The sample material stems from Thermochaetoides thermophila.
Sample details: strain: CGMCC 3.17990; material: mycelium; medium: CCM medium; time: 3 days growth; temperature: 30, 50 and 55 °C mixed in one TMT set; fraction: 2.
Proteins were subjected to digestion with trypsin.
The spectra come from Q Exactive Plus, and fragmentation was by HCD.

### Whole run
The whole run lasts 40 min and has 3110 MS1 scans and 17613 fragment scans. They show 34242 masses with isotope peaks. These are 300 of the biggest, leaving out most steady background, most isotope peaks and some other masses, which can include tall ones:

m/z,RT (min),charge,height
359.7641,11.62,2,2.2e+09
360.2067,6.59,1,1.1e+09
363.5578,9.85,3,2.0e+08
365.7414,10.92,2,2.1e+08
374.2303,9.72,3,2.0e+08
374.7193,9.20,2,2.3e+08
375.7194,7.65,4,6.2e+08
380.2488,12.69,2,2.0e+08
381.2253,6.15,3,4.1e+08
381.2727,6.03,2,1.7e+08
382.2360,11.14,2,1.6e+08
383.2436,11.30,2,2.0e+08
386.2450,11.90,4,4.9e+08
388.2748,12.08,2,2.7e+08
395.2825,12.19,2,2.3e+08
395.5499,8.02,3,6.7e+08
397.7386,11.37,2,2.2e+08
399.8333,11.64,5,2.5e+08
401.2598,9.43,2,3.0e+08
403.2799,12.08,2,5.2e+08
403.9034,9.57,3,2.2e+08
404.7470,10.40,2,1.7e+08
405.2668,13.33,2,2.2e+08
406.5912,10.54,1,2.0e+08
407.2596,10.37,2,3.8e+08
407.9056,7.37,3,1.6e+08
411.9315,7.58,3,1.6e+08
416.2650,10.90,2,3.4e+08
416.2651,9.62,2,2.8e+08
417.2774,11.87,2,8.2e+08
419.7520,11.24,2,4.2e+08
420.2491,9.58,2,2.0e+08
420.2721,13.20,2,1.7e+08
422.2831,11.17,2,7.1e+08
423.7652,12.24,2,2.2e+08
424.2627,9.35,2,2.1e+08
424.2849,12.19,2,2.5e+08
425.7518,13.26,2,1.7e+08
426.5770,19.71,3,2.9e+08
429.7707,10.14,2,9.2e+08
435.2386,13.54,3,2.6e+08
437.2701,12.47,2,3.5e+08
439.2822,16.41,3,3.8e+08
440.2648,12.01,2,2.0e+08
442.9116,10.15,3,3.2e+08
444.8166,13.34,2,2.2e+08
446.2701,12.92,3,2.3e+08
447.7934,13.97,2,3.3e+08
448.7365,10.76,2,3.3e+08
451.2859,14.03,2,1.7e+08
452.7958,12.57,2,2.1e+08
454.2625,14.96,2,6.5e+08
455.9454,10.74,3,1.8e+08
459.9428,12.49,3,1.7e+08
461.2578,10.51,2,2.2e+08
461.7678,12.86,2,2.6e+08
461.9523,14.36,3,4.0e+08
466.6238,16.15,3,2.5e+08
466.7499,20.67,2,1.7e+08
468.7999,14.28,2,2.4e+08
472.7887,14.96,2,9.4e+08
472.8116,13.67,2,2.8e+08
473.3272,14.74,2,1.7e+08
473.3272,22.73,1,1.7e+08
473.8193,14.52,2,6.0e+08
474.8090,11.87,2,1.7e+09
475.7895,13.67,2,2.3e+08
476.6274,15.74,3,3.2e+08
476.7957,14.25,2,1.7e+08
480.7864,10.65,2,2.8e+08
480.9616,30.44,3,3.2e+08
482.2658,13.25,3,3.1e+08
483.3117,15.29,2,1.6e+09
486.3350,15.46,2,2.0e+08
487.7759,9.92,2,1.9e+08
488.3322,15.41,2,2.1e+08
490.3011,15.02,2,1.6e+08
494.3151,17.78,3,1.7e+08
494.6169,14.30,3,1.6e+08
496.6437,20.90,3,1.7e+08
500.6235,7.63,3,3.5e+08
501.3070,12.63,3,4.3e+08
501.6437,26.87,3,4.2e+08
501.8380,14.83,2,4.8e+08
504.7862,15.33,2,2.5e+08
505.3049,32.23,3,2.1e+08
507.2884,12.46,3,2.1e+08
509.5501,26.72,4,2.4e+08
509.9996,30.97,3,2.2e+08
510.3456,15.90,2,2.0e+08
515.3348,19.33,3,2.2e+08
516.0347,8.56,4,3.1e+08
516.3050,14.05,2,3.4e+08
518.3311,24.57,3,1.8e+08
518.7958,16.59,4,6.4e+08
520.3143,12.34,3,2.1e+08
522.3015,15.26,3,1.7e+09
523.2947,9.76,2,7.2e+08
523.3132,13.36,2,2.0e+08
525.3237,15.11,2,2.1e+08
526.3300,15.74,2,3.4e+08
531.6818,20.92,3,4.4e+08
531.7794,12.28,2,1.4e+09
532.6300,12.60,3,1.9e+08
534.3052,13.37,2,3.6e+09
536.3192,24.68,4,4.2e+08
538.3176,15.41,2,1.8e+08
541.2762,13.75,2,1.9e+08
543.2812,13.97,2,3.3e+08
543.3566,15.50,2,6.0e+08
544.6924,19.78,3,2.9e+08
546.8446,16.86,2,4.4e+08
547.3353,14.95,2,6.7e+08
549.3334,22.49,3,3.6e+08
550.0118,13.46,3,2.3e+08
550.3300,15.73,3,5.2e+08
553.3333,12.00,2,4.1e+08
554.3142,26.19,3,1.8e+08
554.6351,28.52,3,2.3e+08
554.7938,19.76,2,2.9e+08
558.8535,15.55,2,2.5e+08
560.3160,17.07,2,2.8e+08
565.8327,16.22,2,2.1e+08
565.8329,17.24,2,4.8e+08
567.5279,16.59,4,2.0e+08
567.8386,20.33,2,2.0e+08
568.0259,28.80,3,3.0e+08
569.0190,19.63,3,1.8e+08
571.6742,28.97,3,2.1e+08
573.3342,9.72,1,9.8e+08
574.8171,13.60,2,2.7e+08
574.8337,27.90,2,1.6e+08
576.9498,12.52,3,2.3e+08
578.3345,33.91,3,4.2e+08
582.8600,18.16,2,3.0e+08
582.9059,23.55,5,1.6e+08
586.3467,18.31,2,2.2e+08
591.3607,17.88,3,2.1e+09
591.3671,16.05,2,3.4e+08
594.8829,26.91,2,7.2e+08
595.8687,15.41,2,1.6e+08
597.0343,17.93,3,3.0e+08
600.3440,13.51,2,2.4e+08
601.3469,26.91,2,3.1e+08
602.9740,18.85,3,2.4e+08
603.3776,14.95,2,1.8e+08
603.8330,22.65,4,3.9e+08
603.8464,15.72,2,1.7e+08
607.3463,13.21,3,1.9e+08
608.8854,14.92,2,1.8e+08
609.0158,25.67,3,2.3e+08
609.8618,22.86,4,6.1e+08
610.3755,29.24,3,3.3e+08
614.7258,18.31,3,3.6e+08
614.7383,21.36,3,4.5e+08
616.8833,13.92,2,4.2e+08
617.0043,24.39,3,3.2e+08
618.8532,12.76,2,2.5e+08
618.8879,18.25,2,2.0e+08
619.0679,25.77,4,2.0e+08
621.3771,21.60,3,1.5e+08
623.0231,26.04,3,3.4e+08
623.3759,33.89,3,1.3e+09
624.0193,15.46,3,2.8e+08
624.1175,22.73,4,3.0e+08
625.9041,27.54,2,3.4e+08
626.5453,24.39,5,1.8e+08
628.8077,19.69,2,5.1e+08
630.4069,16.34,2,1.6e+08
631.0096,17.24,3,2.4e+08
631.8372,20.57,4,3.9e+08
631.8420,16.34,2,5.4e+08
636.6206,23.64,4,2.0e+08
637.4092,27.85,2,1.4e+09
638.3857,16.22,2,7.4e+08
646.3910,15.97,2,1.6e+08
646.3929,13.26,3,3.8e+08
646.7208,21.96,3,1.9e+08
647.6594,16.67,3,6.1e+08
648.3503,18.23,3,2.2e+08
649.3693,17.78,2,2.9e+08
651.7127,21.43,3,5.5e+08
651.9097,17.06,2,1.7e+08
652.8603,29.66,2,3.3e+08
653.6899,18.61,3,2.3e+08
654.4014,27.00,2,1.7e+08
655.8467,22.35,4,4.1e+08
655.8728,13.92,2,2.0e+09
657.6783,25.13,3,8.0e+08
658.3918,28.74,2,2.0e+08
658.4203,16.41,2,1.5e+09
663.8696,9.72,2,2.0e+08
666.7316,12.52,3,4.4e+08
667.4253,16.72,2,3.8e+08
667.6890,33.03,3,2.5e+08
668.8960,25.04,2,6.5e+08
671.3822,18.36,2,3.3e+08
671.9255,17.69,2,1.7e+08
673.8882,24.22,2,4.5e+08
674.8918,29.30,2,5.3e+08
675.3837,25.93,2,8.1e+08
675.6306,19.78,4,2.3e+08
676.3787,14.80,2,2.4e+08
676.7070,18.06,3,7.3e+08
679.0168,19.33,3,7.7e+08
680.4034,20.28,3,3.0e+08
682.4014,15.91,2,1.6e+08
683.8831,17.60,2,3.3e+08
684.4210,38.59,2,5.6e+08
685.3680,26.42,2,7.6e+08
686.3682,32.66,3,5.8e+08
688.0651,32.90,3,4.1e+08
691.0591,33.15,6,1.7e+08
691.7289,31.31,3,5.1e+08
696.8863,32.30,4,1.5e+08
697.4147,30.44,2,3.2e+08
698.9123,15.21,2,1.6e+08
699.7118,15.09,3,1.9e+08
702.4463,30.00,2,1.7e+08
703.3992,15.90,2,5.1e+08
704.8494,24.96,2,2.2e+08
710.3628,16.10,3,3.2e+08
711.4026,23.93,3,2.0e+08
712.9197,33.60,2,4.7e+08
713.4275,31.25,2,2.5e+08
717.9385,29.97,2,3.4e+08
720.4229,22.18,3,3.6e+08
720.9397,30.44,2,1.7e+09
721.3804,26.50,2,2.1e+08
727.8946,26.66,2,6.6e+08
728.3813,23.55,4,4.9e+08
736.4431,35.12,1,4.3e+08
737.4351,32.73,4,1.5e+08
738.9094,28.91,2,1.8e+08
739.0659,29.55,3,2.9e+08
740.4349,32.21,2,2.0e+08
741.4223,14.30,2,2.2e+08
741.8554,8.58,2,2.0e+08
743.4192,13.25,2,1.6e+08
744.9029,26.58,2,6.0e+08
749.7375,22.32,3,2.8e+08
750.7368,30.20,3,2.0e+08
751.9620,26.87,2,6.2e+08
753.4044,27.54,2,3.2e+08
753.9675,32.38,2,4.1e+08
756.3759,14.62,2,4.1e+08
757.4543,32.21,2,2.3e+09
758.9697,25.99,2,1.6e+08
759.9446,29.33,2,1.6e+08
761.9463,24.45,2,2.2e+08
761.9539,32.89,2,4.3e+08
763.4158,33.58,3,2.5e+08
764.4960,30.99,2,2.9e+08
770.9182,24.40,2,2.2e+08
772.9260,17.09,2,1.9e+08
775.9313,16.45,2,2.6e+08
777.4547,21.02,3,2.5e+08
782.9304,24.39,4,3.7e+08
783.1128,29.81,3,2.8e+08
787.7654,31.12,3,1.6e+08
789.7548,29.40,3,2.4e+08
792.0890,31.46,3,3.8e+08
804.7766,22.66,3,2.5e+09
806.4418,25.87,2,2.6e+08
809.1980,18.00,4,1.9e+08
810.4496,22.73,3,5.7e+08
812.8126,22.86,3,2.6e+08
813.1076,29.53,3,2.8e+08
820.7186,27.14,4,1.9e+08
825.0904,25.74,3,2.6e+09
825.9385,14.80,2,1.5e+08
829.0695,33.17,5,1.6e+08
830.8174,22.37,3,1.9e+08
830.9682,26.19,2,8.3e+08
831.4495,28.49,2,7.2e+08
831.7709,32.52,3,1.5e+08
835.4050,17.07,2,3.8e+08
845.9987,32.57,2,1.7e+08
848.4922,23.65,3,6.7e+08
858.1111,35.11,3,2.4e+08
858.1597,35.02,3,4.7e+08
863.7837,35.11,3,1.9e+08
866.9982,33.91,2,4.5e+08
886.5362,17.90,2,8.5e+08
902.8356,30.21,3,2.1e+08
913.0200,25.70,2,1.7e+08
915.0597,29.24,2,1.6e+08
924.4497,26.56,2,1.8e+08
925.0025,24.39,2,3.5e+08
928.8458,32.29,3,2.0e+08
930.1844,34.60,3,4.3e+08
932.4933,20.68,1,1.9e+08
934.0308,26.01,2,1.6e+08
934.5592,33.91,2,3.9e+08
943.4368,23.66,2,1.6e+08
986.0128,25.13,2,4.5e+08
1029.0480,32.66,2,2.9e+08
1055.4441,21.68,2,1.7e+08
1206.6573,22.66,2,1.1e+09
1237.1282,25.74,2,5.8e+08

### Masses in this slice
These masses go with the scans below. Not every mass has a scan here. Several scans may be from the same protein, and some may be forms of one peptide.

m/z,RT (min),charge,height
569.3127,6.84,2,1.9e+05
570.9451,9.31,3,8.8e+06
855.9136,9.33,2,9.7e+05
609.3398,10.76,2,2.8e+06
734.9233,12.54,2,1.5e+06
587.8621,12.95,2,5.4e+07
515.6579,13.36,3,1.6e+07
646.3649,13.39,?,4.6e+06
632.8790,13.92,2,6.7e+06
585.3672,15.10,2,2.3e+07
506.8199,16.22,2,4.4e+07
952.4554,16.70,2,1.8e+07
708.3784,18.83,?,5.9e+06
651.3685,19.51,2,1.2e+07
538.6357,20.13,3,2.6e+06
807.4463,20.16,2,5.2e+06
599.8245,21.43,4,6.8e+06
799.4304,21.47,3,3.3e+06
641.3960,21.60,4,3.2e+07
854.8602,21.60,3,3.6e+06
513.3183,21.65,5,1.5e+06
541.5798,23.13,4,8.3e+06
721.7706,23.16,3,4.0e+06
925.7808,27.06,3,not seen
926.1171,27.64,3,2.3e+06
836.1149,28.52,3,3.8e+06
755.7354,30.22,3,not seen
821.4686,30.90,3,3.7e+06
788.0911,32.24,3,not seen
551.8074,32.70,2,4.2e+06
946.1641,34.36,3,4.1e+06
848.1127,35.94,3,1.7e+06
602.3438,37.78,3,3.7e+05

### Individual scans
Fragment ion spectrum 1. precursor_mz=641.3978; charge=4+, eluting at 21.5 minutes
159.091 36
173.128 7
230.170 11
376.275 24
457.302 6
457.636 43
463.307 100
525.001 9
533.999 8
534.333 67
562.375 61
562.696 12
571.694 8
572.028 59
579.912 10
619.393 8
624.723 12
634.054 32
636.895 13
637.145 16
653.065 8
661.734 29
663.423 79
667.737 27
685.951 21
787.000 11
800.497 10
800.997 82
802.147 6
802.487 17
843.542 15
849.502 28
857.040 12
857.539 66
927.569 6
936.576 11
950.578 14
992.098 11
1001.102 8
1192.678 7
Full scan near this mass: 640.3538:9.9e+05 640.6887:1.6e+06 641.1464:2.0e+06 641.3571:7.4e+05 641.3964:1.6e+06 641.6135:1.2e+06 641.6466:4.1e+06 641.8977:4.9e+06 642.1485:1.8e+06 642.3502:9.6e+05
Proposed peptide: [+229.1629]-K[+229.1629]TLK[+229.1629]PDTEIWTVSK[+229.1629]
Confidence in the match: 0.99
Also possible: none found
Annotated peaks: [(159.09, "immonium W"), (230.17, "intact tag"), (376.28, "y1"), (457.64, "b6(3+)"), (463.31, "y2"), (534.33, "b8(3+)"), (562.38, "y3"), (572.03, "b9(3+)"), (579.91, "b4(2+)"), (634.05, "b10(3+)"), (636.90, "p-18(4+)"), (637.15, "p-17(4+)"), (663.42, "y4"), (667.74, "b11(3+)"), (685.95, "b6(2+)"), (801.00, "b8(2+)"), (849.50, "y5"), (857.54, "b9(2+)"), (950.58, "b10(2+)"), (992.10, "b11-18(2+)"), (1001.10, "b11(2+)"), (1192.68, "y8")]

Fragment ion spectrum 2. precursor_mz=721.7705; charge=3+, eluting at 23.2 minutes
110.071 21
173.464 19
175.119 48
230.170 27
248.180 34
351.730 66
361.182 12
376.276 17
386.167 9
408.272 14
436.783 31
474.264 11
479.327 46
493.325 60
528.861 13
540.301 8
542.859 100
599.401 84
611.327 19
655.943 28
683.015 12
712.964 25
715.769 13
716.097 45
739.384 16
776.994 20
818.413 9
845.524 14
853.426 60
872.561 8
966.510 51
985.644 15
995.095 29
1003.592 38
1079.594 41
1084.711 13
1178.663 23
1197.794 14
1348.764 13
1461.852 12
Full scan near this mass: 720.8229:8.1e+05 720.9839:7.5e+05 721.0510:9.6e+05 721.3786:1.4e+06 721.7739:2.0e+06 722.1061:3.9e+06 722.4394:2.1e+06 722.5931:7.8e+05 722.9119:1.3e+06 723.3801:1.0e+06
Proposed peptide: [+229.1629]-K[+229.1629]DIGIVLINQHIADR
Confidence in the match: 0.99
Also possible: none found
Annotated peaks: [(110.07, "immonium H"), (175.12, "y1"), (230.17, "intact tag"), (351.73, "b2(2+)"), (361.18, "y3"), (408.27, "b3(2+)"), (436.78, "b4(2+)"), (474.26, "y4"), (493.33, "b5(2+)"), (540.30, "y9(2+)"), (542.86, "b6(2+)"), (599.40, "b7(2+)"), (611.33, "y5"), (655.94, "b8(2+)"), (712.96, "b9(2+)"), (715.77, "p-18(3+)"), (716.10, "p-17(3+)"), (739.38, "y6"), (776.99, "b10(2+)"), (845.52, "b11(2+)"), (853.43, "y7"), (872.56, "b4"), (966.51, "y8"), (985.64, "b5"), (995.10, "b14(2+)"), (1079.59, "y9"), (1084.71, "b6"), (1178.66, "y10"), (1197.79, "b7"), (1348.76, "y12"), (1461.85, "y13")]

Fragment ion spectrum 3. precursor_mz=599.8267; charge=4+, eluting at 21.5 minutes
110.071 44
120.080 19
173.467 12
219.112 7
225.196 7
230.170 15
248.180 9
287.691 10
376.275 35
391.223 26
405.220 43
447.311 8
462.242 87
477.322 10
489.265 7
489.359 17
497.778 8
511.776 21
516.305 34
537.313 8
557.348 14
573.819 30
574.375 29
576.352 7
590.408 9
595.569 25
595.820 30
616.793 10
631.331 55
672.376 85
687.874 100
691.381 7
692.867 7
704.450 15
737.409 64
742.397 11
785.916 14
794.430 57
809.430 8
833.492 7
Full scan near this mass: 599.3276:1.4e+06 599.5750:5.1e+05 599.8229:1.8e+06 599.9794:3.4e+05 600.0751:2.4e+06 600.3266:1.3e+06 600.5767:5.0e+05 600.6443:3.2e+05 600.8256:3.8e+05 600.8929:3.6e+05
Proposed peptide: [+229.1629]-VVEDHNVIDDAIRDEAK[+229.1629]
Confidence in the match: 0.99
Also possible: none found
Annotated peaks: [(110.07, "immonium H"), (230.17, "intact tag"), (376.28, "y1"), (405.22, "b5(2+)"), (447.31, "y2"), (462.24, "b6(2+)"), (511.78, "b7(2+)"), (516.31, "y7(2+)"), (557.35, "b3"), (573.82, "y8(2+)"), (576.35, "y3"), (595.57, "p-17(4+)"), (595.82, "p-17(4+) M+1"), (631.33, "y9(2+)"), (672.38, "b4"), (687.87, "y10(2+)"), (691.38, "y4"), (737.41, "y11(2+)"), (785.92, "y12-17(2+)"), (794.43, "y12(2+)"), (809.43, "b5")]

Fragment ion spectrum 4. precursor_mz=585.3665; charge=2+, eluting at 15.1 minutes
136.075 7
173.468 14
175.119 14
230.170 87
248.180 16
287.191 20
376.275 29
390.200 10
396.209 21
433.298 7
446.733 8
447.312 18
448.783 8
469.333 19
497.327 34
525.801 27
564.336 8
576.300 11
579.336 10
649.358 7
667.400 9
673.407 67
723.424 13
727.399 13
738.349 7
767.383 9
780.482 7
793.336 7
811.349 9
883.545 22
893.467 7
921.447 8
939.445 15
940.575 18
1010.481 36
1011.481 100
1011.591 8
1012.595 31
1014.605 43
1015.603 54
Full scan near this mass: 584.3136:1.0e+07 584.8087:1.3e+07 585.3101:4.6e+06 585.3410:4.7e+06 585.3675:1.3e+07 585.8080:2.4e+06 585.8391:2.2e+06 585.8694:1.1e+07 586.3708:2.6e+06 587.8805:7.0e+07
Proposed peptide: [+229.1629]-GPLPEAK[+229.1629]
Confidence in the match: 0.95
Also possible: none found
Annotated peaks: [(230.17, "intact tag"), (287.19, "b1"), (376.28, "y1"), (447.31, "y2"), (469.33, "a3"), (497.33, "b3"), (673.41, "y4"), (723.42, "b5"), (883.55, "y6")]

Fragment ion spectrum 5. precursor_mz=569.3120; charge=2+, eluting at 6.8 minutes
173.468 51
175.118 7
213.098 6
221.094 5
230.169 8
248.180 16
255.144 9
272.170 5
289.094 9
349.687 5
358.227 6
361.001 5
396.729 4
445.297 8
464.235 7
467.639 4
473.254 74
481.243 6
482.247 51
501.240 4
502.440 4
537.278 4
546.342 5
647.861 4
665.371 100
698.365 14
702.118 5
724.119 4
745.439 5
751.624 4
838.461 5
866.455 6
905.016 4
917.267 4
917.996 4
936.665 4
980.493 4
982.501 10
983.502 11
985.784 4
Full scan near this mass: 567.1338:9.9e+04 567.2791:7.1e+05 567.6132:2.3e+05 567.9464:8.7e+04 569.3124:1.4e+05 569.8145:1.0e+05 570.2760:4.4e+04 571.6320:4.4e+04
Proposed peptide: [+229.1629]-QDPQPAPR
Confidence in the match: 0.75
Also possible: something unlisted (confidence 0.25)
Annotated peaks: [(175.12, "y1"), (230.17, "intact tag"), (255.14, "y2-17"), (272.17, "y2"), (358.23, "b1"), (473.25, "b2"), (665.37, "y6"), (698.37, "b4"), (838.46, "a6"), (866.46, "b6")]

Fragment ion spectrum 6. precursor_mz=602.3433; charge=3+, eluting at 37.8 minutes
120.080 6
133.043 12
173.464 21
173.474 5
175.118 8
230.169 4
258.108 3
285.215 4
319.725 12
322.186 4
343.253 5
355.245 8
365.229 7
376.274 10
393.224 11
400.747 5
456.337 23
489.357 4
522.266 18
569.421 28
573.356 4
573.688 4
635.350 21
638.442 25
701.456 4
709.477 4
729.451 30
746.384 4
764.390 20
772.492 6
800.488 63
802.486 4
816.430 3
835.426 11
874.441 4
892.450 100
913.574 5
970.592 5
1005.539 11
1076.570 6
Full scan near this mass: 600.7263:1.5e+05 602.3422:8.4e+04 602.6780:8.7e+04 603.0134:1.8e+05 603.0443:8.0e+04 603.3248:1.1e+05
Proposed peptide: [+229.1629]-LLIC[+57.0215]AIGAELEAFR
Confidence in the match: 0.99
Also possible: none found
Annotated peaks: [(120.08, "immonium F"), (133.04, "immonium C(cam)"), (175.12, "y1"), (230.17, "intact tag"), (258.11, "int GAE"), (322.19, "y2"), (343.25, "b1"), (393.22, "y3"), (456.34, "b2"), (522.27, "y4"), (569.42, "b3"), (635.35, "y5"), (701.46, "a4"), (729.45, "b4"), (746.38, "y6-18"), (764.39, "y6"), (772.49, "a5"), (800.49, "b5"), (835.43, "y7"), (874.44, "y8-18"), (892.45, "y8"), (913.57, "b6"), (970.59, "b7"), (1005.54, "y9"), (1076.57, "y10")]

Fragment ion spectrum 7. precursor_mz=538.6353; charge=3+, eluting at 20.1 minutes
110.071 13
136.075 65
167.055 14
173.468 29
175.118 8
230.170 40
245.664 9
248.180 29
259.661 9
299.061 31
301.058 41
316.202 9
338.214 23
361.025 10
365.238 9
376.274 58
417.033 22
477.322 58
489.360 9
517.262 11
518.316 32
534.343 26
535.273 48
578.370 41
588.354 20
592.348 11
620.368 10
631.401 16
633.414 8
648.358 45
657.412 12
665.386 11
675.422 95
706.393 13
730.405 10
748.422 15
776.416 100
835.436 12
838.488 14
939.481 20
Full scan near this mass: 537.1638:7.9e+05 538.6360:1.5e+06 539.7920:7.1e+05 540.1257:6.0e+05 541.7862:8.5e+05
Proposed peptide: [+229.1629]-SMSLQYPTTK[+229.1629]
Confidence in the match: 0.99
Also possible: none found
Annotated peaks: [(136.08, "immonium Y"), (230.17, "intact tag"), (338.21, "y4(2+)"), (376.27, "y1"), (477.32, "y2"), (517.26, "b3-18"), (535.27, "b3"), (578.37, "y3"), (648.36, "b4"), (657.41, "y4-18"), (675.42, "y4"), (748.42, "a5"), (776.42, "b5"), (838.49, "y5"), (939.48, "b6")]

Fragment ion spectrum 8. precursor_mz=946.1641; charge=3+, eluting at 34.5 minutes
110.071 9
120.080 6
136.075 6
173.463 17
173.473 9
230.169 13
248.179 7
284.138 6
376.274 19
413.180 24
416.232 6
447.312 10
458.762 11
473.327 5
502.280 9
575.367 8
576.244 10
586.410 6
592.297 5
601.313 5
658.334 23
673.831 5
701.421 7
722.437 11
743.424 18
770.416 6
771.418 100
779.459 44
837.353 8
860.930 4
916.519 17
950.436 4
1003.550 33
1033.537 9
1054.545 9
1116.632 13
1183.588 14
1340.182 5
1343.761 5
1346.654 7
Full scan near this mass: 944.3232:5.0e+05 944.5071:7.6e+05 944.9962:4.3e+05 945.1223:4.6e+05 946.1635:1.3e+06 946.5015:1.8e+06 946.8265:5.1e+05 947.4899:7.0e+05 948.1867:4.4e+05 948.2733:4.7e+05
Proposed peptide: [+229.1629]-ADNAGIPWEYFNLISHGFQAK[+229.1629]
Confidence in the match: 0.99
Also possible: none found
Annotated peaks: [(110.07, "immonium H"), (120.08, "immonium F"), (136.08, "immonium Y"), (230.17, "intact tag"), (284.14, "int PW"), (376.27, "y1"), (413.18, "int PWE"), (416.23, "b2"), (447.31, "y2"), (458.76, "y6(2+)"), (502.28, "y7(2+)"), (575.37, "y3"), (576.24, "int PWEY"), (601.31, "b4"), (658.33, "b5"), (722.44, "y4"), (743.42, "a6"), (771.42, "b6"), (779.46, "y5"), (837.35, "int PWEYFN"), (916.52, "y6"), (1003.55, "y7"), (1033.54, "y15(2+)"), (1054.55, "b8"), (1116.63, "y8"), (1183.59, "b9"), (1343.76, "y10"), (1346.65, "b10")]

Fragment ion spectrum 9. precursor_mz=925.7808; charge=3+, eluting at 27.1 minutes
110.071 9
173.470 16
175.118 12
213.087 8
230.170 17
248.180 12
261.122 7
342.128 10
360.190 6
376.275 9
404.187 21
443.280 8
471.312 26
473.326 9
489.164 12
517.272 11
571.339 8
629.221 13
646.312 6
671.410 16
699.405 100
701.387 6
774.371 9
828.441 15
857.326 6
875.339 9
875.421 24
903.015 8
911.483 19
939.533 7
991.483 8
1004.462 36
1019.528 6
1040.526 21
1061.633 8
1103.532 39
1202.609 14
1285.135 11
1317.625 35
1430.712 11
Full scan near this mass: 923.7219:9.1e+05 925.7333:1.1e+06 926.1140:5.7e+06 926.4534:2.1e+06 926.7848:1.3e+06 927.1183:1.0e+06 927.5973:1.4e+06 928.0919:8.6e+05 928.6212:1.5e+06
Proposed peptide: [+229.1629]-LGAPMPDEM[+15.9949]GTIDVVETQEIGGDR
Confidence in the match: 0.99
Also possible: none found
Annotated peaks: [(175.12, "y1"), (213.09, "int PD"), (230.17, "intact tag"), (342.13, "int PDE"), (404.19, "y4"), (471.31, "b3"), (489.16, "int PDEM[+15.9949]"), (517.27, "y5"), (646.31, "y6"), (671.41, "a5"), (699.41, "b5"), (774.37, "y7"), (875.42, "y8"), (911.48, "b7"), (1004.46, "y9"), (1040.53, "b8"), (1103.53, "y10"), (1202.61, "y11"), (1317.63, "y12"), (1430.71, "y13")]

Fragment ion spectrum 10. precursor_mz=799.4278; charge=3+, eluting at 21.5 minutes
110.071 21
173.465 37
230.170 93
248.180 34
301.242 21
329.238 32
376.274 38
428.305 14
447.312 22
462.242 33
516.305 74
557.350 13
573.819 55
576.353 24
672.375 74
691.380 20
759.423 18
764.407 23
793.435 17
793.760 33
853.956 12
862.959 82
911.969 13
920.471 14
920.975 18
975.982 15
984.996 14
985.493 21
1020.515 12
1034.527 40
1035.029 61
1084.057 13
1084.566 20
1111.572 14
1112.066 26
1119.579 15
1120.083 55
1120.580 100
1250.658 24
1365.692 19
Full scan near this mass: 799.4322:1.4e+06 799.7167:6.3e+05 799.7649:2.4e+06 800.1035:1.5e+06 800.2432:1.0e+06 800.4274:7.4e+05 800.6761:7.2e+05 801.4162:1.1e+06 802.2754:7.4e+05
Same neutral mass as scan 3, in a different charge state and at about the same time. Recurring here: scan 3's b4, b6(2+), y1, y2, y3, y4, y7(2+) and y8(2+).
Proposed peptide: [+229.1629]-VVEDHNVIDDAIRDEAK[+229.1629]
Confidence in the match: 0.99
Also possible: none found
Annotated peaks: [(110.07, "immonium H"), (230.17, "intact tag"), (301.24, "a1"), (329.24, "b1"), (376.27, "y1"), (428.31, "b2"), (447.31, "y2"), (462.24, "b6(2+)"), (516.31, "y7(2+)"), (557.35, "b3"), (573.82, "y8(2+)"), (576.35, "y3"), (672.38, "b4"), (691.38, "y4"), (793.44, "p-18(3+)"), (793.76, "p-17(3+)"), (853.96, "y13-18(2+)"), (862.96, "y13(2+)"), (920.47, "y14(2+)"), (920.98, "y14(2+) M+1"), (975.98, "y15-18(2+)"), (985.00, "y15(2+)"), (985.49, "y15(2+) M+1"), (1034.53, "y16(2+)"), (1035.03, "y16(2+) M+1"), (1250.66, "b9"), (1365.69, "b10")]

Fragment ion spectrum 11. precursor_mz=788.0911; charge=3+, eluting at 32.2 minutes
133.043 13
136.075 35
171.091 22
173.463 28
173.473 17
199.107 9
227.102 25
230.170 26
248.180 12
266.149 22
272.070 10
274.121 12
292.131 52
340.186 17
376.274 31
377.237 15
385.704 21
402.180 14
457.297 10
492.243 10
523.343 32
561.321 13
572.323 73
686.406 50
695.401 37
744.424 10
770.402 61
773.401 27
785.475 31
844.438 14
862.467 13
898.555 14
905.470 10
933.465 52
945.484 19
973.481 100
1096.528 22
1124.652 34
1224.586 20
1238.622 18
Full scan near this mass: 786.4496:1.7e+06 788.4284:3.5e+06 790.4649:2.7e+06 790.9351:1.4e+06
Proposed peptide: [+229.1629]-FPSPDAEPPAPEIVYFK[+229.1629]
Confidence in the match: 0.99
Also possible: none found
Annotated peaks: [(136.08, "immonium Y"), (199.11, "int EP-28"), (227.10, "int EP"), (230.17, "intact tag"), (266.15, "int PPA"), (340.19, "int PEI"), (376.27, "y1"), (377.24, "b1"), (492.24, "int PPAPE"), (523.34, "y2"), (561.32, "b3"), (686.41, "y3"), (695.40, "y10(2+)"), (773.40, "b5"), (785.48, "y4"), (844.44, "b6"), (898.56, "y5"), (945.48, "a7"), (973.48, "b7"), (1124.65, "y7"), (1238.62, "b10")]

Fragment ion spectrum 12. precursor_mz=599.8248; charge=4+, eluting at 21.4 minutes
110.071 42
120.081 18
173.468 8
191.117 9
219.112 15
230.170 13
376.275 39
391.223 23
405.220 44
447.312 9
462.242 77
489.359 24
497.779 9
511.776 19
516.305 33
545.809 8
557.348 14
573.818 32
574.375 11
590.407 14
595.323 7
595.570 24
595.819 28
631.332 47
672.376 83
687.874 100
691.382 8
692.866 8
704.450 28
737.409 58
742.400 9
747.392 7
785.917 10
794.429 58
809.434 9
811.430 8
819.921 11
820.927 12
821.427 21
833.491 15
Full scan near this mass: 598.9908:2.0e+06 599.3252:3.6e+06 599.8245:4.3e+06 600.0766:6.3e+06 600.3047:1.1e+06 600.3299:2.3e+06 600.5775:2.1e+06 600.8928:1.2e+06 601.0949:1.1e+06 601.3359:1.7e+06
The same precursor as scan 3 and at about the same time. The peaks in common include that scan's y2, y4, y7(2+), y8(2+), y9(2+), y10(2+), y11(2+) and y12(2+).
Proposed peptide: [+229.1629]-VVEDHNVIDDAIRDEAK[+229.1629]
Confidence in the match: 0.99
Also possible: none found
Annotated peaks: [(110.07, "immonium H"), (230.17, "intact tag"), (376.28, "y1"), (405.22, "b5(2+)"), (447.31, "y2"), (462.24, "b6(2+)"), (511.78, "b7(2+)"), (516.31, "y7(2+)"), (557.35, "b3"), (573.82, "y8(2+)"), (595.32, "p-18(4+)"), (595.57, "p-17(4+)"), (595.82, "p-17(4+) M+1"), (631.33, "y9(2+)"), (672.38, "b4"), (687.87, "y10(2+)"), (691.38, "y4"), (737.41, "y11(2+)"), (785.92, "y12-17(2+)"), (794.43, "y12(2+)"), (809.43, "b5")]

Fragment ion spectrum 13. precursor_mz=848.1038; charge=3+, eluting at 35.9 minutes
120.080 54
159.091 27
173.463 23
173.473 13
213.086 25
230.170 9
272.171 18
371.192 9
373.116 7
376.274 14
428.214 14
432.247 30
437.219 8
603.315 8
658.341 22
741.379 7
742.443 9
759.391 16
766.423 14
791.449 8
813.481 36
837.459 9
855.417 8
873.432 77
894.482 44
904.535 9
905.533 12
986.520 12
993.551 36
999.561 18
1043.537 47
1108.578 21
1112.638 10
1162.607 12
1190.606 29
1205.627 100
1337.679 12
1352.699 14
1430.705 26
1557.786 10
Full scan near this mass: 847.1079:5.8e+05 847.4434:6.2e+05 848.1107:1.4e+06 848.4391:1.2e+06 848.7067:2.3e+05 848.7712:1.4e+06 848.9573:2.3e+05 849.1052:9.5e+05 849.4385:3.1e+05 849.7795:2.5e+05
Proposed peptide: [+229.1629]-AMPETNIGFFPDVGASFFLPR
Confidence in the match: 0.99
Also possible: none found
Annotated peaks: [(120.08, "immonium F"), (213.09, "int PD"), (230.17, "intact tag"), (272.17, "y2"), (432.25, "b2"), (603.32, "y11(2+)"), (658.34, "b4"), (741.38, "b5-18"), (759.39, "b5"), (766.42, "y6"), (837.46, "y7"), (855.42, "b6-18"), (873.43, "b6"), (894.48, "y8"), (986.52, "b7"), (993.55, "y9"), (1043.54, "b8"), (1108.58, "y10"), (1162.61, "a9"), (1190.61, "b9"), (1205.63, "y11"), (1337.68, "b10"), (1352.70, "y12")]

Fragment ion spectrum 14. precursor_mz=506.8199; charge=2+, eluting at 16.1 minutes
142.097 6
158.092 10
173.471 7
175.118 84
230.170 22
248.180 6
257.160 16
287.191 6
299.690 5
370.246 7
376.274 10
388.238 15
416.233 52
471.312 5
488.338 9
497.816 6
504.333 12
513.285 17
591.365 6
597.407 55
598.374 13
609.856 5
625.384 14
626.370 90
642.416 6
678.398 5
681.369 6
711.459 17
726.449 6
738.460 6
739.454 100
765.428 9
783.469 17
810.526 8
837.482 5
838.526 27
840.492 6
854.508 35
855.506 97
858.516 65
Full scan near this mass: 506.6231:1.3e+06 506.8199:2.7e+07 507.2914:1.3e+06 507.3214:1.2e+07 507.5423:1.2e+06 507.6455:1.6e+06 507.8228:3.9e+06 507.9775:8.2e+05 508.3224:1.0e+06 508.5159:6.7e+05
Proposed peptide: [+229.1629]-GEPILVR
Confidence in the match: 0.99
Also possible: none found
Annotated peaks: [(158.09, "y1-17"), (175.12, "y1"), (230.17, "intact tag"), (257.16, "y2-17"), (287.19, "b1"), (370.25, "y3-17"), (388.24, "a2"), (416.23, "b2"), (497.82, "p-18(2+)"), (513.29, "b3"), (597.41, "y5"), (598.37, "a4"), (626.37, "b4"), (711.46, "a5"), (726.45, "y6"), (739.45, "b5"), (810.53, "a6"), (838.53, "b6")]

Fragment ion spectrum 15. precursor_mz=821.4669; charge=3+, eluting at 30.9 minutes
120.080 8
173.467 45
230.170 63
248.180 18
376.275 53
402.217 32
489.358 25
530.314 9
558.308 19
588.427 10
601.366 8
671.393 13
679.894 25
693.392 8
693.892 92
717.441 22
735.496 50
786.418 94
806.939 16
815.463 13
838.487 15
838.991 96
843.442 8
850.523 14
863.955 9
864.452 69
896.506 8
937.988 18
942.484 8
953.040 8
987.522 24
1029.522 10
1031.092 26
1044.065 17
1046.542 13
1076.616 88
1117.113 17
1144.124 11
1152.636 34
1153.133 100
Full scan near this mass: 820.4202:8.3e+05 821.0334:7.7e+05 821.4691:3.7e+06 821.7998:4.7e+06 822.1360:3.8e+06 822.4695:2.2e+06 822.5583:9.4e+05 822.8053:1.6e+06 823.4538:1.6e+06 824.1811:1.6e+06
Proposed peptide: [+229.1629]-GDGVIDGWK[+229.1629]PEDFVIK[+229.1629]
Confidence in the match: 0.99
Also possible: none found
Annotated peaks: [(120.08, "immonium F"), (230.17, "intact tag"), (376.28, "y1"), (402.22, "b2"), (489.36, "y2"), (530.31, "a4"), (558.31, "b4"), (588.43, "y3"), (601.37, "int GWK[+229.1629]"), (671.39, "b5"), (693.89, "b9(2+)"), (717.44, "y8(2+)"), (735.50, "y4"), (786.42, "b6"), (806.94, "b11(2+)"), (815.46, "p-18(3+)"), (838.99, "y10(2+)"), (843.44, "b7"), (850.52, "y5"), (864.45, "b12(2+)"), (896.51, "y11(2+)"), (937.99, "b13(2+)"), (953.04, "y12(2+)"), (987.52, "b14(2+)"), (1029.52, "b8"), (1031.09, "y14(2+)"), (1044.07, "b15(2+)"), (1076.62, "y7")]

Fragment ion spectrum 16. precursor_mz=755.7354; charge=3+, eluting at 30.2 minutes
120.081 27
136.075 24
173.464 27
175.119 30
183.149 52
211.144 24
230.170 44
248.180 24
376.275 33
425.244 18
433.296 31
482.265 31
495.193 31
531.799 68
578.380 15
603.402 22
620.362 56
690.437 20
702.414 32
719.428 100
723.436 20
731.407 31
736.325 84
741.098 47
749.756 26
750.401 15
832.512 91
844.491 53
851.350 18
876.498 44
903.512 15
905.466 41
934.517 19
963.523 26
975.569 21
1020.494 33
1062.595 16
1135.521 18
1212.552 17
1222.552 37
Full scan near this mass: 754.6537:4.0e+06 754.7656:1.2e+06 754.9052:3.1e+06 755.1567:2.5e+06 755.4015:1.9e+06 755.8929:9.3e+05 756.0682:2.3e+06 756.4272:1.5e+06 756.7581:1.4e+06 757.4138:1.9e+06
Proposed peptide: [+229.1629]-LNYVIPISDN[+0.9840]GGSSSELIR picked at isotope +1
Confidence in the match: 0.65
Also possible: something unlisted (confidence 0.35)
Annotated peaks: [(136.08, "immonium Y"), (175.12, "y1"), (230.17, "intact tag"), (620.36, "b3"), (719.43, "b4"), (832.51, "b5"), (905.47, "y9"), (1020.49, "y10"), (1135.52, "y11"), (1222.55, "y12")]

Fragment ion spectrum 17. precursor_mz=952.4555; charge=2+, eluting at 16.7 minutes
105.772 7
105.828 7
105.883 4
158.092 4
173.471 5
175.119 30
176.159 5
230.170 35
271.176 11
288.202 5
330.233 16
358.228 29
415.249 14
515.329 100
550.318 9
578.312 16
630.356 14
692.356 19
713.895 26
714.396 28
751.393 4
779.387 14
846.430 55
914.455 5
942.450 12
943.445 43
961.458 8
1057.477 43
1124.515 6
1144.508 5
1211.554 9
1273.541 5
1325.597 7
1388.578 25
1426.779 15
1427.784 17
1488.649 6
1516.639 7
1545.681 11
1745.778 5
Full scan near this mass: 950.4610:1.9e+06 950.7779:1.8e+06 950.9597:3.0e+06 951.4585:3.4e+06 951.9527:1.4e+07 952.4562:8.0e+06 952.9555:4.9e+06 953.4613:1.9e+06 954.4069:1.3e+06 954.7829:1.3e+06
Proposed peptide: [+229.1629]-QGYNSYDSEDGAVLR picked at isotope +1
Confidence in the match: 0.99
Also possible: none found
Annotated peaks: [(158.09, "y1-17"), (175.12, "y1"), (230.17, "intact tag"), (271.18, "y2-17"), (288.20, "y2"), (330.23, "a1"), (358.23, "b1"), (415.25, "b2"), (515.33, "y5"), (550.32, "a3"), (578.31, "b3"), (630.36, "y6"), (692.36, "b4"), (751.39, "a5"), (779.39, "b5"), (846.43, "y8"), (914.46, "a6"), (942.45, "b6"), (943.45, "p-17(2+)"), (961.46, "y9"), (1057.48, "b7"), (1124.52, "y10"), (1144.51, "b8"), (1211.55, "y11"), (1273.54, "b9"), (1325.60, "y12"), (1388.58, "b10"), (1488.65, "y13"), (1516.64, "b12"), (1545.68, "y14")]

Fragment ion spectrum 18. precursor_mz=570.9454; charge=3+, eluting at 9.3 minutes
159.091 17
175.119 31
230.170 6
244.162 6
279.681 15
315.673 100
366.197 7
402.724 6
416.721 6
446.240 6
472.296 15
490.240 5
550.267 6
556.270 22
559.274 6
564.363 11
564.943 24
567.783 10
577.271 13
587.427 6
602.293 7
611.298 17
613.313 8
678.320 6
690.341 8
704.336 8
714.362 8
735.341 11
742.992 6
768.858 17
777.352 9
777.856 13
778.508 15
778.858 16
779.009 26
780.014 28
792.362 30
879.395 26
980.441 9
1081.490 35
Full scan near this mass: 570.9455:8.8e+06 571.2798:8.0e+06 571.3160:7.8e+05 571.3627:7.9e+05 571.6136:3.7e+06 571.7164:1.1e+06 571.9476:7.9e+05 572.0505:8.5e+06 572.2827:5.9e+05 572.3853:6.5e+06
Proposed peptide: [+229.1629]-REDTTSGGTSWER
Confidence in the match: 0.99
Also possible: none found
Annotated peaks: [(159.09, "immonium W"), (175.12, "y1"), (230.17, "intact tag"), (315.67, "b3(2+)"), (366.20, "b4(2+)"), (416.72, "b5(2+)"), (490.24, "y3"), (559.27, "b9-17(2+)"), (564.94, "p-18(3+)"), (567.78, "b9(2+)"), (577.27, "y4"), (602.29, "b10-18(2+)"), (611.30, "b10(2+)"), (613.31, "b3-17"), (678.32, "y5"), (704.34, "b11(2+)"), (714.36, "b4-17"), (735.34, "y6"), (768.86, "b12(2+)"), (792.36, "y7"), (879.40, "y8"), (980.44, "y9"), (1081.49, "y10")]

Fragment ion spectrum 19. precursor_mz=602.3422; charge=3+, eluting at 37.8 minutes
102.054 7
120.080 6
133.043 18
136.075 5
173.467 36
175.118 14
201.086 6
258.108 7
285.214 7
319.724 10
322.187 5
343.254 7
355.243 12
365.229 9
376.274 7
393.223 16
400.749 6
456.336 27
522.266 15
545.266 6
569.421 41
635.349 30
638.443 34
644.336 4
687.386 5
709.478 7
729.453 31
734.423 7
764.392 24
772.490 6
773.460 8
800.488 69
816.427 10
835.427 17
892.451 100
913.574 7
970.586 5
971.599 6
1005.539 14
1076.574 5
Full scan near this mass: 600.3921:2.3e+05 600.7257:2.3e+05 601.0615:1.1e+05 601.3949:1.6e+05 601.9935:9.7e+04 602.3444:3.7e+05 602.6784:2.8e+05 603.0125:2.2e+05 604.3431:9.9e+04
Same precursor as scan 6 and at about the same time. The peaks in common include scan 6's y3, y4, y5, y6, y7, y8, y9 and y10.
Proposed peptide: [+229.1629]-LLIC[+57.0215]AIGAELEAFR
Confidence in the match: 0.99
Also possible: none found
Annotated peaks: [(102.05, "immonium E"), (120.08, "immonium F"), (133.04, "immonium C(cam)"), (175.12, "y1"), (201.09, "int AE"), (258.11, "int GAE"), (322.19, "y2"), (343.25, "b1"), (393.22, "y3"), (456.34, "b2"), (522.27, "y4"), (569.42, "b3"), (635.35, "y5"), (729.45, "b4"), (764.39, "y6"), (772.49, "a5"), (800.49, "b5"), (835.43, "y7"), (892.45, "y8"), (913.57, "b6"), (970.59, "b7"), (1005.54, "y9"), (1076.57, "y10")]

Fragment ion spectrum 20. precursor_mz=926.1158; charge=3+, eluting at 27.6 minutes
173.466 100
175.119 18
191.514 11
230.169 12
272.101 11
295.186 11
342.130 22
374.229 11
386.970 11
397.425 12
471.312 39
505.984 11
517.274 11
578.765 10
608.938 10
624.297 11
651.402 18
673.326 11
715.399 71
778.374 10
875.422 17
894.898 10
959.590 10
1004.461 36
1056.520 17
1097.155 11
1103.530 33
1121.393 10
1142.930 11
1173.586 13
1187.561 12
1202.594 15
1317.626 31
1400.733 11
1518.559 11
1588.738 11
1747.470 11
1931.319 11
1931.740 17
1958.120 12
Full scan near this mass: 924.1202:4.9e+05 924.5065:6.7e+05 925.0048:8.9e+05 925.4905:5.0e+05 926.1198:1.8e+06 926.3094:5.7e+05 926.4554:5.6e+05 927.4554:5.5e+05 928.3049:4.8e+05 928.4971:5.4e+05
Proposed peptide: [+229.1629]-LGAPM[+15.9949]PDEMGTIDVVETQEIGGDR picked at isotope +1
Confidence in the match: 0.90
Also possible: none found
Annotated peaks: [(175.12, "y1"), (230.17, "intact tag"), (342.13, "int PDE"), (471.31, "b3"), (517.27, "y5"), (651.40, "b5-64"), (715.40, "b5"), (875.42, "y8"), (1004.46, "y9"), (1056.52, "b8"), (1103.53, "y10"), (1187.56, "b9"), (1202.59, "y11"), (1317.63, "y12")]

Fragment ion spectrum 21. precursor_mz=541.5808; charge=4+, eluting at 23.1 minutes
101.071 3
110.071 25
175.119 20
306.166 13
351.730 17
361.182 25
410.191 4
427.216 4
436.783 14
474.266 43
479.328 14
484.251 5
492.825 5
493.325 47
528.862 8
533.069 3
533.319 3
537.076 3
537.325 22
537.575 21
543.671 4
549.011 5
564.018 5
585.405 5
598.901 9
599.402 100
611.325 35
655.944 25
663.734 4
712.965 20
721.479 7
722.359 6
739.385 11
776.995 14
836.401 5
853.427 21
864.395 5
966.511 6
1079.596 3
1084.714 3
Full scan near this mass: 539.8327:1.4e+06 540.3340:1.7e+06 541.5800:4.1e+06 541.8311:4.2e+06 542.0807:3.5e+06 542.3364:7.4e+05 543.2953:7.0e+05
Same neutral mass as scan 2, in a different charge state and at about the same time. The peaks in common include that scan's y1, y3, y4, y5, y6, y7, y8 and y9.
Proposed peptide: [+229.1629]-K[+229.1629]DIGIVLINQHIADR
Confidence in the match: 0.99
Also possible: none found
Annotated peaks: [(101.07, "immonium Q"), (110.07, "immonium H"), (175.12, "y1"), (306.17, "y5(2+)"), (351.73, "b2(2+)"), (361.18, "y3"), (427.22, "y7(2+)"), (436.78, "b4(2+)"), (474.27, "y4"), (493.33, "b5(2+)"), (537.08, "p-18(4+)"), (537.33, "p-17(4+)"), (537.58, "p-17(4+) M+1"), (564.02, "b11(3+)"), (599.40, "b7(2+)"), (611.33, "y5"), (655.94, "b8(2+)"), (663.73, "b14(3+)"), (712.97, "b9(2+)"), (722.36, "y6-17"), (739.39, "y6"), (777.00, "b10(2+)"), (836.40, "y7-17"), (853.43, "y7"), (966.51, "y8"), (1079.60, "y9"), (1084.71, "b6")]

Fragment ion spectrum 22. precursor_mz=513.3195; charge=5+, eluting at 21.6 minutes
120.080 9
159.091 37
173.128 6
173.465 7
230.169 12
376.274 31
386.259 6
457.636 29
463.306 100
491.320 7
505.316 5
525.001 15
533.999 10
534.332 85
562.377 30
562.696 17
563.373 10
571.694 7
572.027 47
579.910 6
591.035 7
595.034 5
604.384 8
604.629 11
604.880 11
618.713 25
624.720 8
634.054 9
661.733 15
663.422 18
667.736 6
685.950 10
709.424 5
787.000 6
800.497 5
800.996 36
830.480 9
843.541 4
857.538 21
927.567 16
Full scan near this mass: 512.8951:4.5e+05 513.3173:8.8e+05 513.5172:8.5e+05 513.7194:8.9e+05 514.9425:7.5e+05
The same neutral mass as scan 1, in a different charge state and at about the same time. Recurring here: that scan's b9(2+), b9(3+), b10(3+), b11(3+), y1, y2, y3 and y4.
Proposed peptide: [+229.1629]-K[+229.1629]TLK[+229.1629]PDTEIWTVSK[+229.1629]
Confidence in the match: 0.99
Also possible: none found
Annotated peaks: [(159.09, "immonium W"), (230.17, "intact tag"), (376.27, "y1"), (457.64, "b6(3+)"), (463.31, "y2"), (491.32, "b7(3+)"), (534.33, "b8(3+)"), (562.38, "y3"), (572.03, "b9(3+)"), (579.91, "b4(2+)"), (634.05, "b10(3+)"), (663.42, "y4"), (667.74, "b11(3+)"), (685.95, "b6(2+)"), (801.00, "b8(2+)"), (857.54, "b9(2+)")]

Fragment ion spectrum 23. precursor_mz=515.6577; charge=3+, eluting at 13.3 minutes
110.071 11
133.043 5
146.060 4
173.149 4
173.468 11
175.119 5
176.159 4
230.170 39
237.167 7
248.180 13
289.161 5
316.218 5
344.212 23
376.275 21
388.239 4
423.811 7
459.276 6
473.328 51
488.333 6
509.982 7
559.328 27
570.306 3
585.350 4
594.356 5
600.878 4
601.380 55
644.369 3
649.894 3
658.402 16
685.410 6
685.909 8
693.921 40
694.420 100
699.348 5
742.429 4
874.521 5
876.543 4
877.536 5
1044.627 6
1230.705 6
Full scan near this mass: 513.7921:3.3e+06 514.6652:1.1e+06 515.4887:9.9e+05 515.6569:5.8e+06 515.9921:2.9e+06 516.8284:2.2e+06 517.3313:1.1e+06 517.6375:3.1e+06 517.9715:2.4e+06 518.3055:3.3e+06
Proposed peptide: [+229.1629]-NPEELK[+229.1629]K[+229.1629]
Confidence in the match: 0.95
Also possible: none found
Annotated peaks: [(230.17, "intact tag"), (316.22, "a1"), (344.21, "b1"), (376.28, "y1"), (423.81, "y3(2+)"), (488.33, "y4(2+)"), (509.98, "p-17(3+)"), (570.31, "b3"), (585.35, "b6(2+)"), (601.38, "y6(2+)"), (699.35, "b4")]

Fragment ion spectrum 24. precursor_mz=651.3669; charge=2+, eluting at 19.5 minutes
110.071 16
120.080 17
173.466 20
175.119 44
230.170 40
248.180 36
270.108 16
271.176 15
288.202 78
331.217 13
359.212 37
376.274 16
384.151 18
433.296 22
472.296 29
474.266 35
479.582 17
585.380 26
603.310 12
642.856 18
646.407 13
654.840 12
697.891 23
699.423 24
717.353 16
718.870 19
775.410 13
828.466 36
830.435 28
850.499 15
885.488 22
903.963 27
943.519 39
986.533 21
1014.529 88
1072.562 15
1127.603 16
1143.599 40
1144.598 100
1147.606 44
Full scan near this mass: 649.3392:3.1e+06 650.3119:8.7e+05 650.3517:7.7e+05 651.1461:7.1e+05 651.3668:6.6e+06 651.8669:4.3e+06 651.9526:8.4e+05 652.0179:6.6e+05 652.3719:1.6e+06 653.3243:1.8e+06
Proposed peptide: [+229.1629]-EILNEGELR
Confidence in the match: 0.99
Also possible: none found
Annotated peaks: [(175.12, "y1"), (230.17, "intact tag"), (271.18, "y2-17"), (288.20, "y2"), (331.22, "a1"), (359.21, "b1"), (472.30, "b2"), (474.27, "y4"), (585.38, "b3"), (603.31, "y5"), (642.86, "p-17(2+)"), (699.42, "b4"), (717.35, "y6"), (828.47, "b5"), (830.44, "y7"), (885.49, "b6"), (943.52, "y8"), (986.53, "a7"), (1014.53, "b7"), (1127.60, "b8")]

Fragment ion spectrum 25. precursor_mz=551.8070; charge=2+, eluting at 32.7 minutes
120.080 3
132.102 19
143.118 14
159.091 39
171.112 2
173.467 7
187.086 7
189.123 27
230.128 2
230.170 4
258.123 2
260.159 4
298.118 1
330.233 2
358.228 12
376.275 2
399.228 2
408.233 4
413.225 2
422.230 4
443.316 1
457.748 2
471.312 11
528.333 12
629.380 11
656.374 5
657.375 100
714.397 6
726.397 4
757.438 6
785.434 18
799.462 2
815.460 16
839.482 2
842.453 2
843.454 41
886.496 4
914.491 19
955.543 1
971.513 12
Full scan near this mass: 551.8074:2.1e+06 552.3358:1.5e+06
Proposed peptide: [+229.1629]-QLGEWAGL
Confidence in the match: 0.99
Also possible: none found
Annotated peaks: [(132.10, "y1"), (159.09, "immonium W"), (171.11, "y2-18"), (189.12, "y2"), (230.13, "int WA-28"), (230.17, "intact tag"), (258.12, "int WA"), (260.16, "y3"), (330.23, "a1"), (358.23, "b1"), (443.32, "a2"), (471.31, "b2"), (528.33, "b3"), (629.38, "a4"), (657.38, "b4"), (815.46, "a5"), (843.45, "b5"), (886.50, "a6"), (914.49, "b6"), (971.51, "b7")]

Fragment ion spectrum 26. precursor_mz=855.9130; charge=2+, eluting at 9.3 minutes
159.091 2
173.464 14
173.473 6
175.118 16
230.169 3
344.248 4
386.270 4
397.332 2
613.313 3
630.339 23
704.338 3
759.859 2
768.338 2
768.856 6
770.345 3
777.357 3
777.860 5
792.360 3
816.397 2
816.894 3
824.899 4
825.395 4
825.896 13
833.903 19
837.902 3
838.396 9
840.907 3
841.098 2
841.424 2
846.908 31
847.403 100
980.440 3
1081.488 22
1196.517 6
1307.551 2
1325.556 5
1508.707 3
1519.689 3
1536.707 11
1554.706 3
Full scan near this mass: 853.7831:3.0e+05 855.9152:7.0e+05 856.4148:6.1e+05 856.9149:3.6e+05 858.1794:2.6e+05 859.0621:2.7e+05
The same neutral mass as scan 18, in a different charge state and at about the same time. The peaks in common include scan 18's b11(2+), b12(2+), y1, y7, y9 and y10.
Proposed peptide: [+229.1629]-REDTTSGGTSWER
Confidence in the match: 0.99
Also possible: none found
Annotated peaks: [(159.09, "immonium W"), (175.12, "y1"), (230.17, "intact tag"), (386.27, "b1"), (613.31, "b3-17"), (630.34, "b3"), (704.34, "b11(2+)"), (759.86, "b12-18(2+)"), (768.86, "b12(2+)"), (792.36, "y7"), (846.91, "p-18(2+)"), (847.40, "p-17(2+)"), (980.44, "y9"), (1081.49, "y10"), (1196.52, "y11"), (1307.55, "y12-18"), (1325.56, "y12"), (1508.71, "a12"), (1519.69, "b12-17"), (1536.71, "b12")]

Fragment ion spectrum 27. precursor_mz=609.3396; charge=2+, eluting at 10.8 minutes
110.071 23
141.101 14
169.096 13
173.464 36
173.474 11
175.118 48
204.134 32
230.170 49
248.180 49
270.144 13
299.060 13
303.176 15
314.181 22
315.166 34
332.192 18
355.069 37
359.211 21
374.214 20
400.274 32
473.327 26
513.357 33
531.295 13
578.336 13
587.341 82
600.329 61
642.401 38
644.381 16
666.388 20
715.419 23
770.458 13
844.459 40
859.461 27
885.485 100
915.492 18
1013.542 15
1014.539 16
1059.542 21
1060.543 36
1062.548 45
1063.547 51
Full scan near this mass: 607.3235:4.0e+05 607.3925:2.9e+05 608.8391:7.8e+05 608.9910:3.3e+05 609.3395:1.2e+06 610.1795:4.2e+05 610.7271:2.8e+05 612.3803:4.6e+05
Proposed peptide: [+229.1629]-EATIAEAQR
Confidence in the match: 0.99
Also possible: none found
Annotated peaks: [(175.12, "y1"), (230.17, "intact tag"), (303.18, "y2"), (359.21, "b1"), (374.21, "y3"), (531.30, "b3"), (600.33, "p-18(2+)"), (644.38, "b4"), (715.42, "b5"), (844.46, "b6"), (859.46, "y8"), (915.49, "b7")]

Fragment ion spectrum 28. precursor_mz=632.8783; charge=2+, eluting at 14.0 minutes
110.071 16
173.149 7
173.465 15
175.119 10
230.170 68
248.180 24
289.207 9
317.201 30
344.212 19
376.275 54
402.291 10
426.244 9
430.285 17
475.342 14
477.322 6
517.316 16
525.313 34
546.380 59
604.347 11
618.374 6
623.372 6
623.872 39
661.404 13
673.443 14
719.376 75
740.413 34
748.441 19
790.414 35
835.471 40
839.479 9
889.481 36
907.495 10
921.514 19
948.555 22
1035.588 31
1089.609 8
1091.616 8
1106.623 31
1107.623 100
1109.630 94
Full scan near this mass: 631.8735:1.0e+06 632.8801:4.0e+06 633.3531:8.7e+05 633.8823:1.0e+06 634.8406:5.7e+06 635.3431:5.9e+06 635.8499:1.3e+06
Proposed peptide: [+229.1629]-SLSSDAVK[+229.1629]
Confidence in the match: 0.99
Also possible: none found
Annotated peaks: [(230.17, "intact tag"), (289.21, "a1"), (317.20, "b1"), (376.28, "y1"), (402.29, "a2"), (430.29, "b2"), (475.34, "y2"), (517.32, "b3"), (546.38, "y3"), (604.35, "b4"), (623.87, "p-18(2+)"), (661.40, "y4"), (719.38, "b5"), (748.44, "y5"), (790.41, "b6"), (835.47, "y6"), (889.48, "b7"), (948.56, "y7")]

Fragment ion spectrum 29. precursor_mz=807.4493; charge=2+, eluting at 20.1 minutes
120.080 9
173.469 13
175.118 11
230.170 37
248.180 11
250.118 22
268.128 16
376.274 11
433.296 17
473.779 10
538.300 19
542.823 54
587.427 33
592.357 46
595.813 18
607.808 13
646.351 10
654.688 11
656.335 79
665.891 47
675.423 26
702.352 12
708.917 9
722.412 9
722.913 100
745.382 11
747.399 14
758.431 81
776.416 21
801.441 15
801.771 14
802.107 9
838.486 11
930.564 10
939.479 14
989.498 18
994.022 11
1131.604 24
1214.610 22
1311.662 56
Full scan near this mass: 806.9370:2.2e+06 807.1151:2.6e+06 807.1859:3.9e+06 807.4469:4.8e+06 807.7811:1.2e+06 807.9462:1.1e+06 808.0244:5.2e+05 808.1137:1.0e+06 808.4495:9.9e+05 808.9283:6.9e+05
The same neutral mass as scan 7, in a different charge state and at about the same time. The peaks in common include scan 7's b5, b6, y1, y4 and y5.
Proposed peptide: [+229.1629]-SMSLQYPTTK[+229.1629]
Confidence in the match: 0.90
Also possible: none found
Annotated peaks: [(230.17, "intact tag"), (376.27, "y1"), (675.42, "y4"), (776.42, "b5"), (838.49, "y5"), (939.48, "b6")]

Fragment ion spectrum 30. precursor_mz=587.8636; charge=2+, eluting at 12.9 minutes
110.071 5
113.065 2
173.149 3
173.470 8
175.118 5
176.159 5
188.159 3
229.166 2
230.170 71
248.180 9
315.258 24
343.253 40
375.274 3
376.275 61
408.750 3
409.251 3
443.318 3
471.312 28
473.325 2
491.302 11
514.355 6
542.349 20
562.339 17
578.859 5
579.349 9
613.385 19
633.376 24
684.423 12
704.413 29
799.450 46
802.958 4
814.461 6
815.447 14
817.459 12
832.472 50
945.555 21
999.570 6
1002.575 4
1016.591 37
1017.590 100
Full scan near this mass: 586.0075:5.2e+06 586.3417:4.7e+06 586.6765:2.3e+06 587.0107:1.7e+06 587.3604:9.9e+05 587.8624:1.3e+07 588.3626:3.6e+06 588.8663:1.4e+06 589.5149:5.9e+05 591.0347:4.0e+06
Proposed peptide: [+229.1629]-IQAAADK[+229.1629]
Confidence in the match: 0.99
Also possible: none found
Annotated peaks: [(230.17, "intact tag"), (315.26, "a1"), (343.25, "b1"), (376.28, "y1"), (443.32, "a2"), (471.31, "b2"), (491.30, "y2"), (514.36, "a3"), (542.35, "b3"), (562.34, "y3"), (578.86, "p-18(2+)"), (579.35, "p-17(2+)"), (613.39, "b4"), (633.38, "y4"), (684.42, "b5"), (704.41, "y5"), (799.45, "b6"), (814.46, "y6-18"), (815.45, "y6-17"), (832.47, "y6")]

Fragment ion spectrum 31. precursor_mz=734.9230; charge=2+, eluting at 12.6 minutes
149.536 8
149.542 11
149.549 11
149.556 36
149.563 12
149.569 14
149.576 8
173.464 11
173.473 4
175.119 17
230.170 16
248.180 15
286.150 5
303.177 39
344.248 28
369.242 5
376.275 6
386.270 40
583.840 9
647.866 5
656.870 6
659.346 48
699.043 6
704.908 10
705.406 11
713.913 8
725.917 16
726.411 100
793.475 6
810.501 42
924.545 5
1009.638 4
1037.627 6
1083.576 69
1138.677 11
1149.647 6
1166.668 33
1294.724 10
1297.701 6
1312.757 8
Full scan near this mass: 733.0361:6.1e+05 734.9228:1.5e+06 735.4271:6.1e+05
Proposed peptide: unknown

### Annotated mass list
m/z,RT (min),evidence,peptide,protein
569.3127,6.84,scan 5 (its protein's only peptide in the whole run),[+229.1629]-QDPQPAPR (uncertain),"Nudix hydrolase domain-containing protein (G0SFJ3), if the peptide is right (rests on one peptide)"
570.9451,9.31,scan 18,[+229.1629]-REDTTSGGTSWER,Clathrin light chain (G0SGW5)
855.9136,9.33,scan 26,[+229.1629]-REDTTSGGTSWER,Clathrin light chain (G0SGW5)
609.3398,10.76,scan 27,[+229.1629]-EATIAEAQR,Clathrin light chain (G0SGW5)
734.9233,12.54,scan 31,unknown,-
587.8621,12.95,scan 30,[+229.1629]-IQAAADK[+229.1629],T-complex protein 1 subunit theta-like protein (G0S6B5)
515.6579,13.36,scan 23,[+229.1629]-NPEELK[+229.1629]K[+229.1629],T-complex protein 1 subunit theta-like protein (G0S6B5)
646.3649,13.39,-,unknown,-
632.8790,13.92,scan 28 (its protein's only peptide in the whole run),[+229.1629]-SLSSDAVK[+229.1629],General alpha-glucoside permease (G0S6X5) (rests on one peptide)
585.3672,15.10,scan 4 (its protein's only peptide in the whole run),[+229.1629]-GPLPEAK[+229.1629],"TRAM, LAG1 and CLN8 domain-containing protein (G0RZK4) (rests on one peptide)"
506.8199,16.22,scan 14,[+229.1629]-GEPILVR,Phosphoribosylglycinamide formyltransferase (G0SH82)
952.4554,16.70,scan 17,[+229.1629]-QGYNSYDSEDGAVLR picked at isotope +1,T-complex protein 1 subunit theta-like protein (G0S6B5)
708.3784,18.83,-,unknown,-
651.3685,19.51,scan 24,[+229.1629]-EILNEGELR,Thymidylate synthase (G0S337)
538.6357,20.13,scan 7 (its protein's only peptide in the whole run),[+229.1629]-SMSLQYPTTK[+229.1629],Zinc finger domain-containing protein (G0S3Q9) (rests on one peptide)
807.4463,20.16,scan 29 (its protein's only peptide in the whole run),[+229.1629]-SMSLQYPTTK[+229.1629],Zinc finger domain-containing protein (G0S3Q9) (rests on one peptide)
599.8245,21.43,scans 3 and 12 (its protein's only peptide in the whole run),[+229.1629]-VVEDHNVIDDAIRDEAK[+229.1629],PB1 domain-containing protein (G0SFM7) (rests on one peptide)
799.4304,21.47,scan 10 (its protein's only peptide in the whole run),[+229.1629]-VVEDHNVIDDAIRDEAK[+229.1629],PB1 domain-containing protein (G0SFM7) (rests on one peptide)
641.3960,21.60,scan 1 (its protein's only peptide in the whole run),[+229.1629]-K[+229.1629]TLK[+229.1629]PDTEIWTVSK[+229.1629],Carbon-sulfur lyase-like protein (G0SDD3) (rests on one peptide)
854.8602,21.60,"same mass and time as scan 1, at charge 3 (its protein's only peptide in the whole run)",[+229.1629]-K[+229.1629]TLK[+229.1629]PDTEIWTVSK[+229.1629],Carbon-sulfur lyase-like protein (G0SDD3) (rests on one peptide)
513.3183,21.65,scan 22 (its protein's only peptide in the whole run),[+229.1629]-K[+229.1629]TLK[+229.1629]PDTEIWTVSK[+229.1629],Carbon-sulfur lyase-like protein (G0SDD3) (rests on one peptide)
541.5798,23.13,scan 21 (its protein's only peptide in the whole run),[+229.1629]-K[+229.1629]DIGIVLINQHIADR,V-type proton ATPase subunit F (G0S3R8) (rests on one peptide)
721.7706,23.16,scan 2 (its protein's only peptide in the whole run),[+229.1629]-K[+229.1629]DIGIVLINQHIADR,V-type proton ATPase subunit F (G0S3R8) (rests on one peptide)
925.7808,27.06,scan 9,[+229.1629]-LGAPMPDEM[+15.9949]GTIDVVETQEIGGDR,T-complex protein 1 subunit theta-like protein (G0S6B5)
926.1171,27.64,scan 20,[+229.1629]-LGAPM[+15.9949]PDEMGTIDVVETQEIGGDR picked at isotope +1,T-complex protein 1 subunit theta-like protein (G0S6B5)
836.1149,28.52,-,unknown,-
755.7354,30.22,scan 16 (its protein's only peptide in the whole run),[+229.1629]-LNYVIPISDN[+0.9840]GGSSSELIR picked at isotope +1 (uncertain),"Uncharacterized protein (G0SE84), if the peptide is right (rests on one peptide)"
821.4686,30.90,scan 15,[+229.1629]-GDGVIDGWK[+229.1629]PEDFVIK[+229.1629],Thymidylate synthase (G0S337)
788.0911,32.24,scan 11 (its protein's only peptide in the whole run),[+229.1629]-FPSPDAEPPAPEIVYFK[+229.1629],Peptidase A1 domain-containing protein (G0SBH2) (rests on one peptide)
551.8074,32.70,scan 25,[+229.1629]-QLGEWAGL,40S ribosomal protein S12 (G0SHH9)
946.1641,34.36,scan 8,[+229.1629]-ADNAGIPWEYFNLISHGFQAK[+229.1629],Phosphoribosylglycinamide formyltransferase (G0SH82)
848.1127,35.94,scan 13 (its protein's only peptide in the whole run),[+229.1629]-AMPETNIGFFPDVGASFFLPR,3-hydroxyisobutyryl-CoA hydrolase (G0SFA5) (rests on one peptide)
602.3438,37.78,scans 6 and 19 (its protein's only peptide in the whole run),[+229.1629]-LLIC[+57.0215]AIGAELEAFR,Autophagy-related protein 28 (G0S2N7) (rests on one peptide)

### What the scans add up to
- Scans 8 and 14: 2 peptides of Phosphoribosylglycinamide formyltransferase (CTHT_0069060, G0SH82, Chaetomium thermophilum). These scans cover residues 132-152 and 257-263 of its 306 residues.
- Scans 9, 17, 20, 23 and 30: 4 peptides of T-complex protein 1 subunit theta-like protein (CTHT_0026160, G0S6B5, Chaetomium thermophilum). These scans cover residues 16-30, 155-161, 336-359 and 423-429 of its 547 residues.
- Scans 15 and 24: 2 peptides of Thymidylate synthase (CTHT_0019530, G0S337, Chaetomium thermophilum). These scans cover residues 40-48 and 323-338 of its 352 residues.
- Scans 18, 26 and 27: 2 peptides of Clathrin light chain (CTHT_0067810, G0SGW5, Chaetomium thermophilum). These scans cover residues 148-156 and 187-199 of its 242 residues.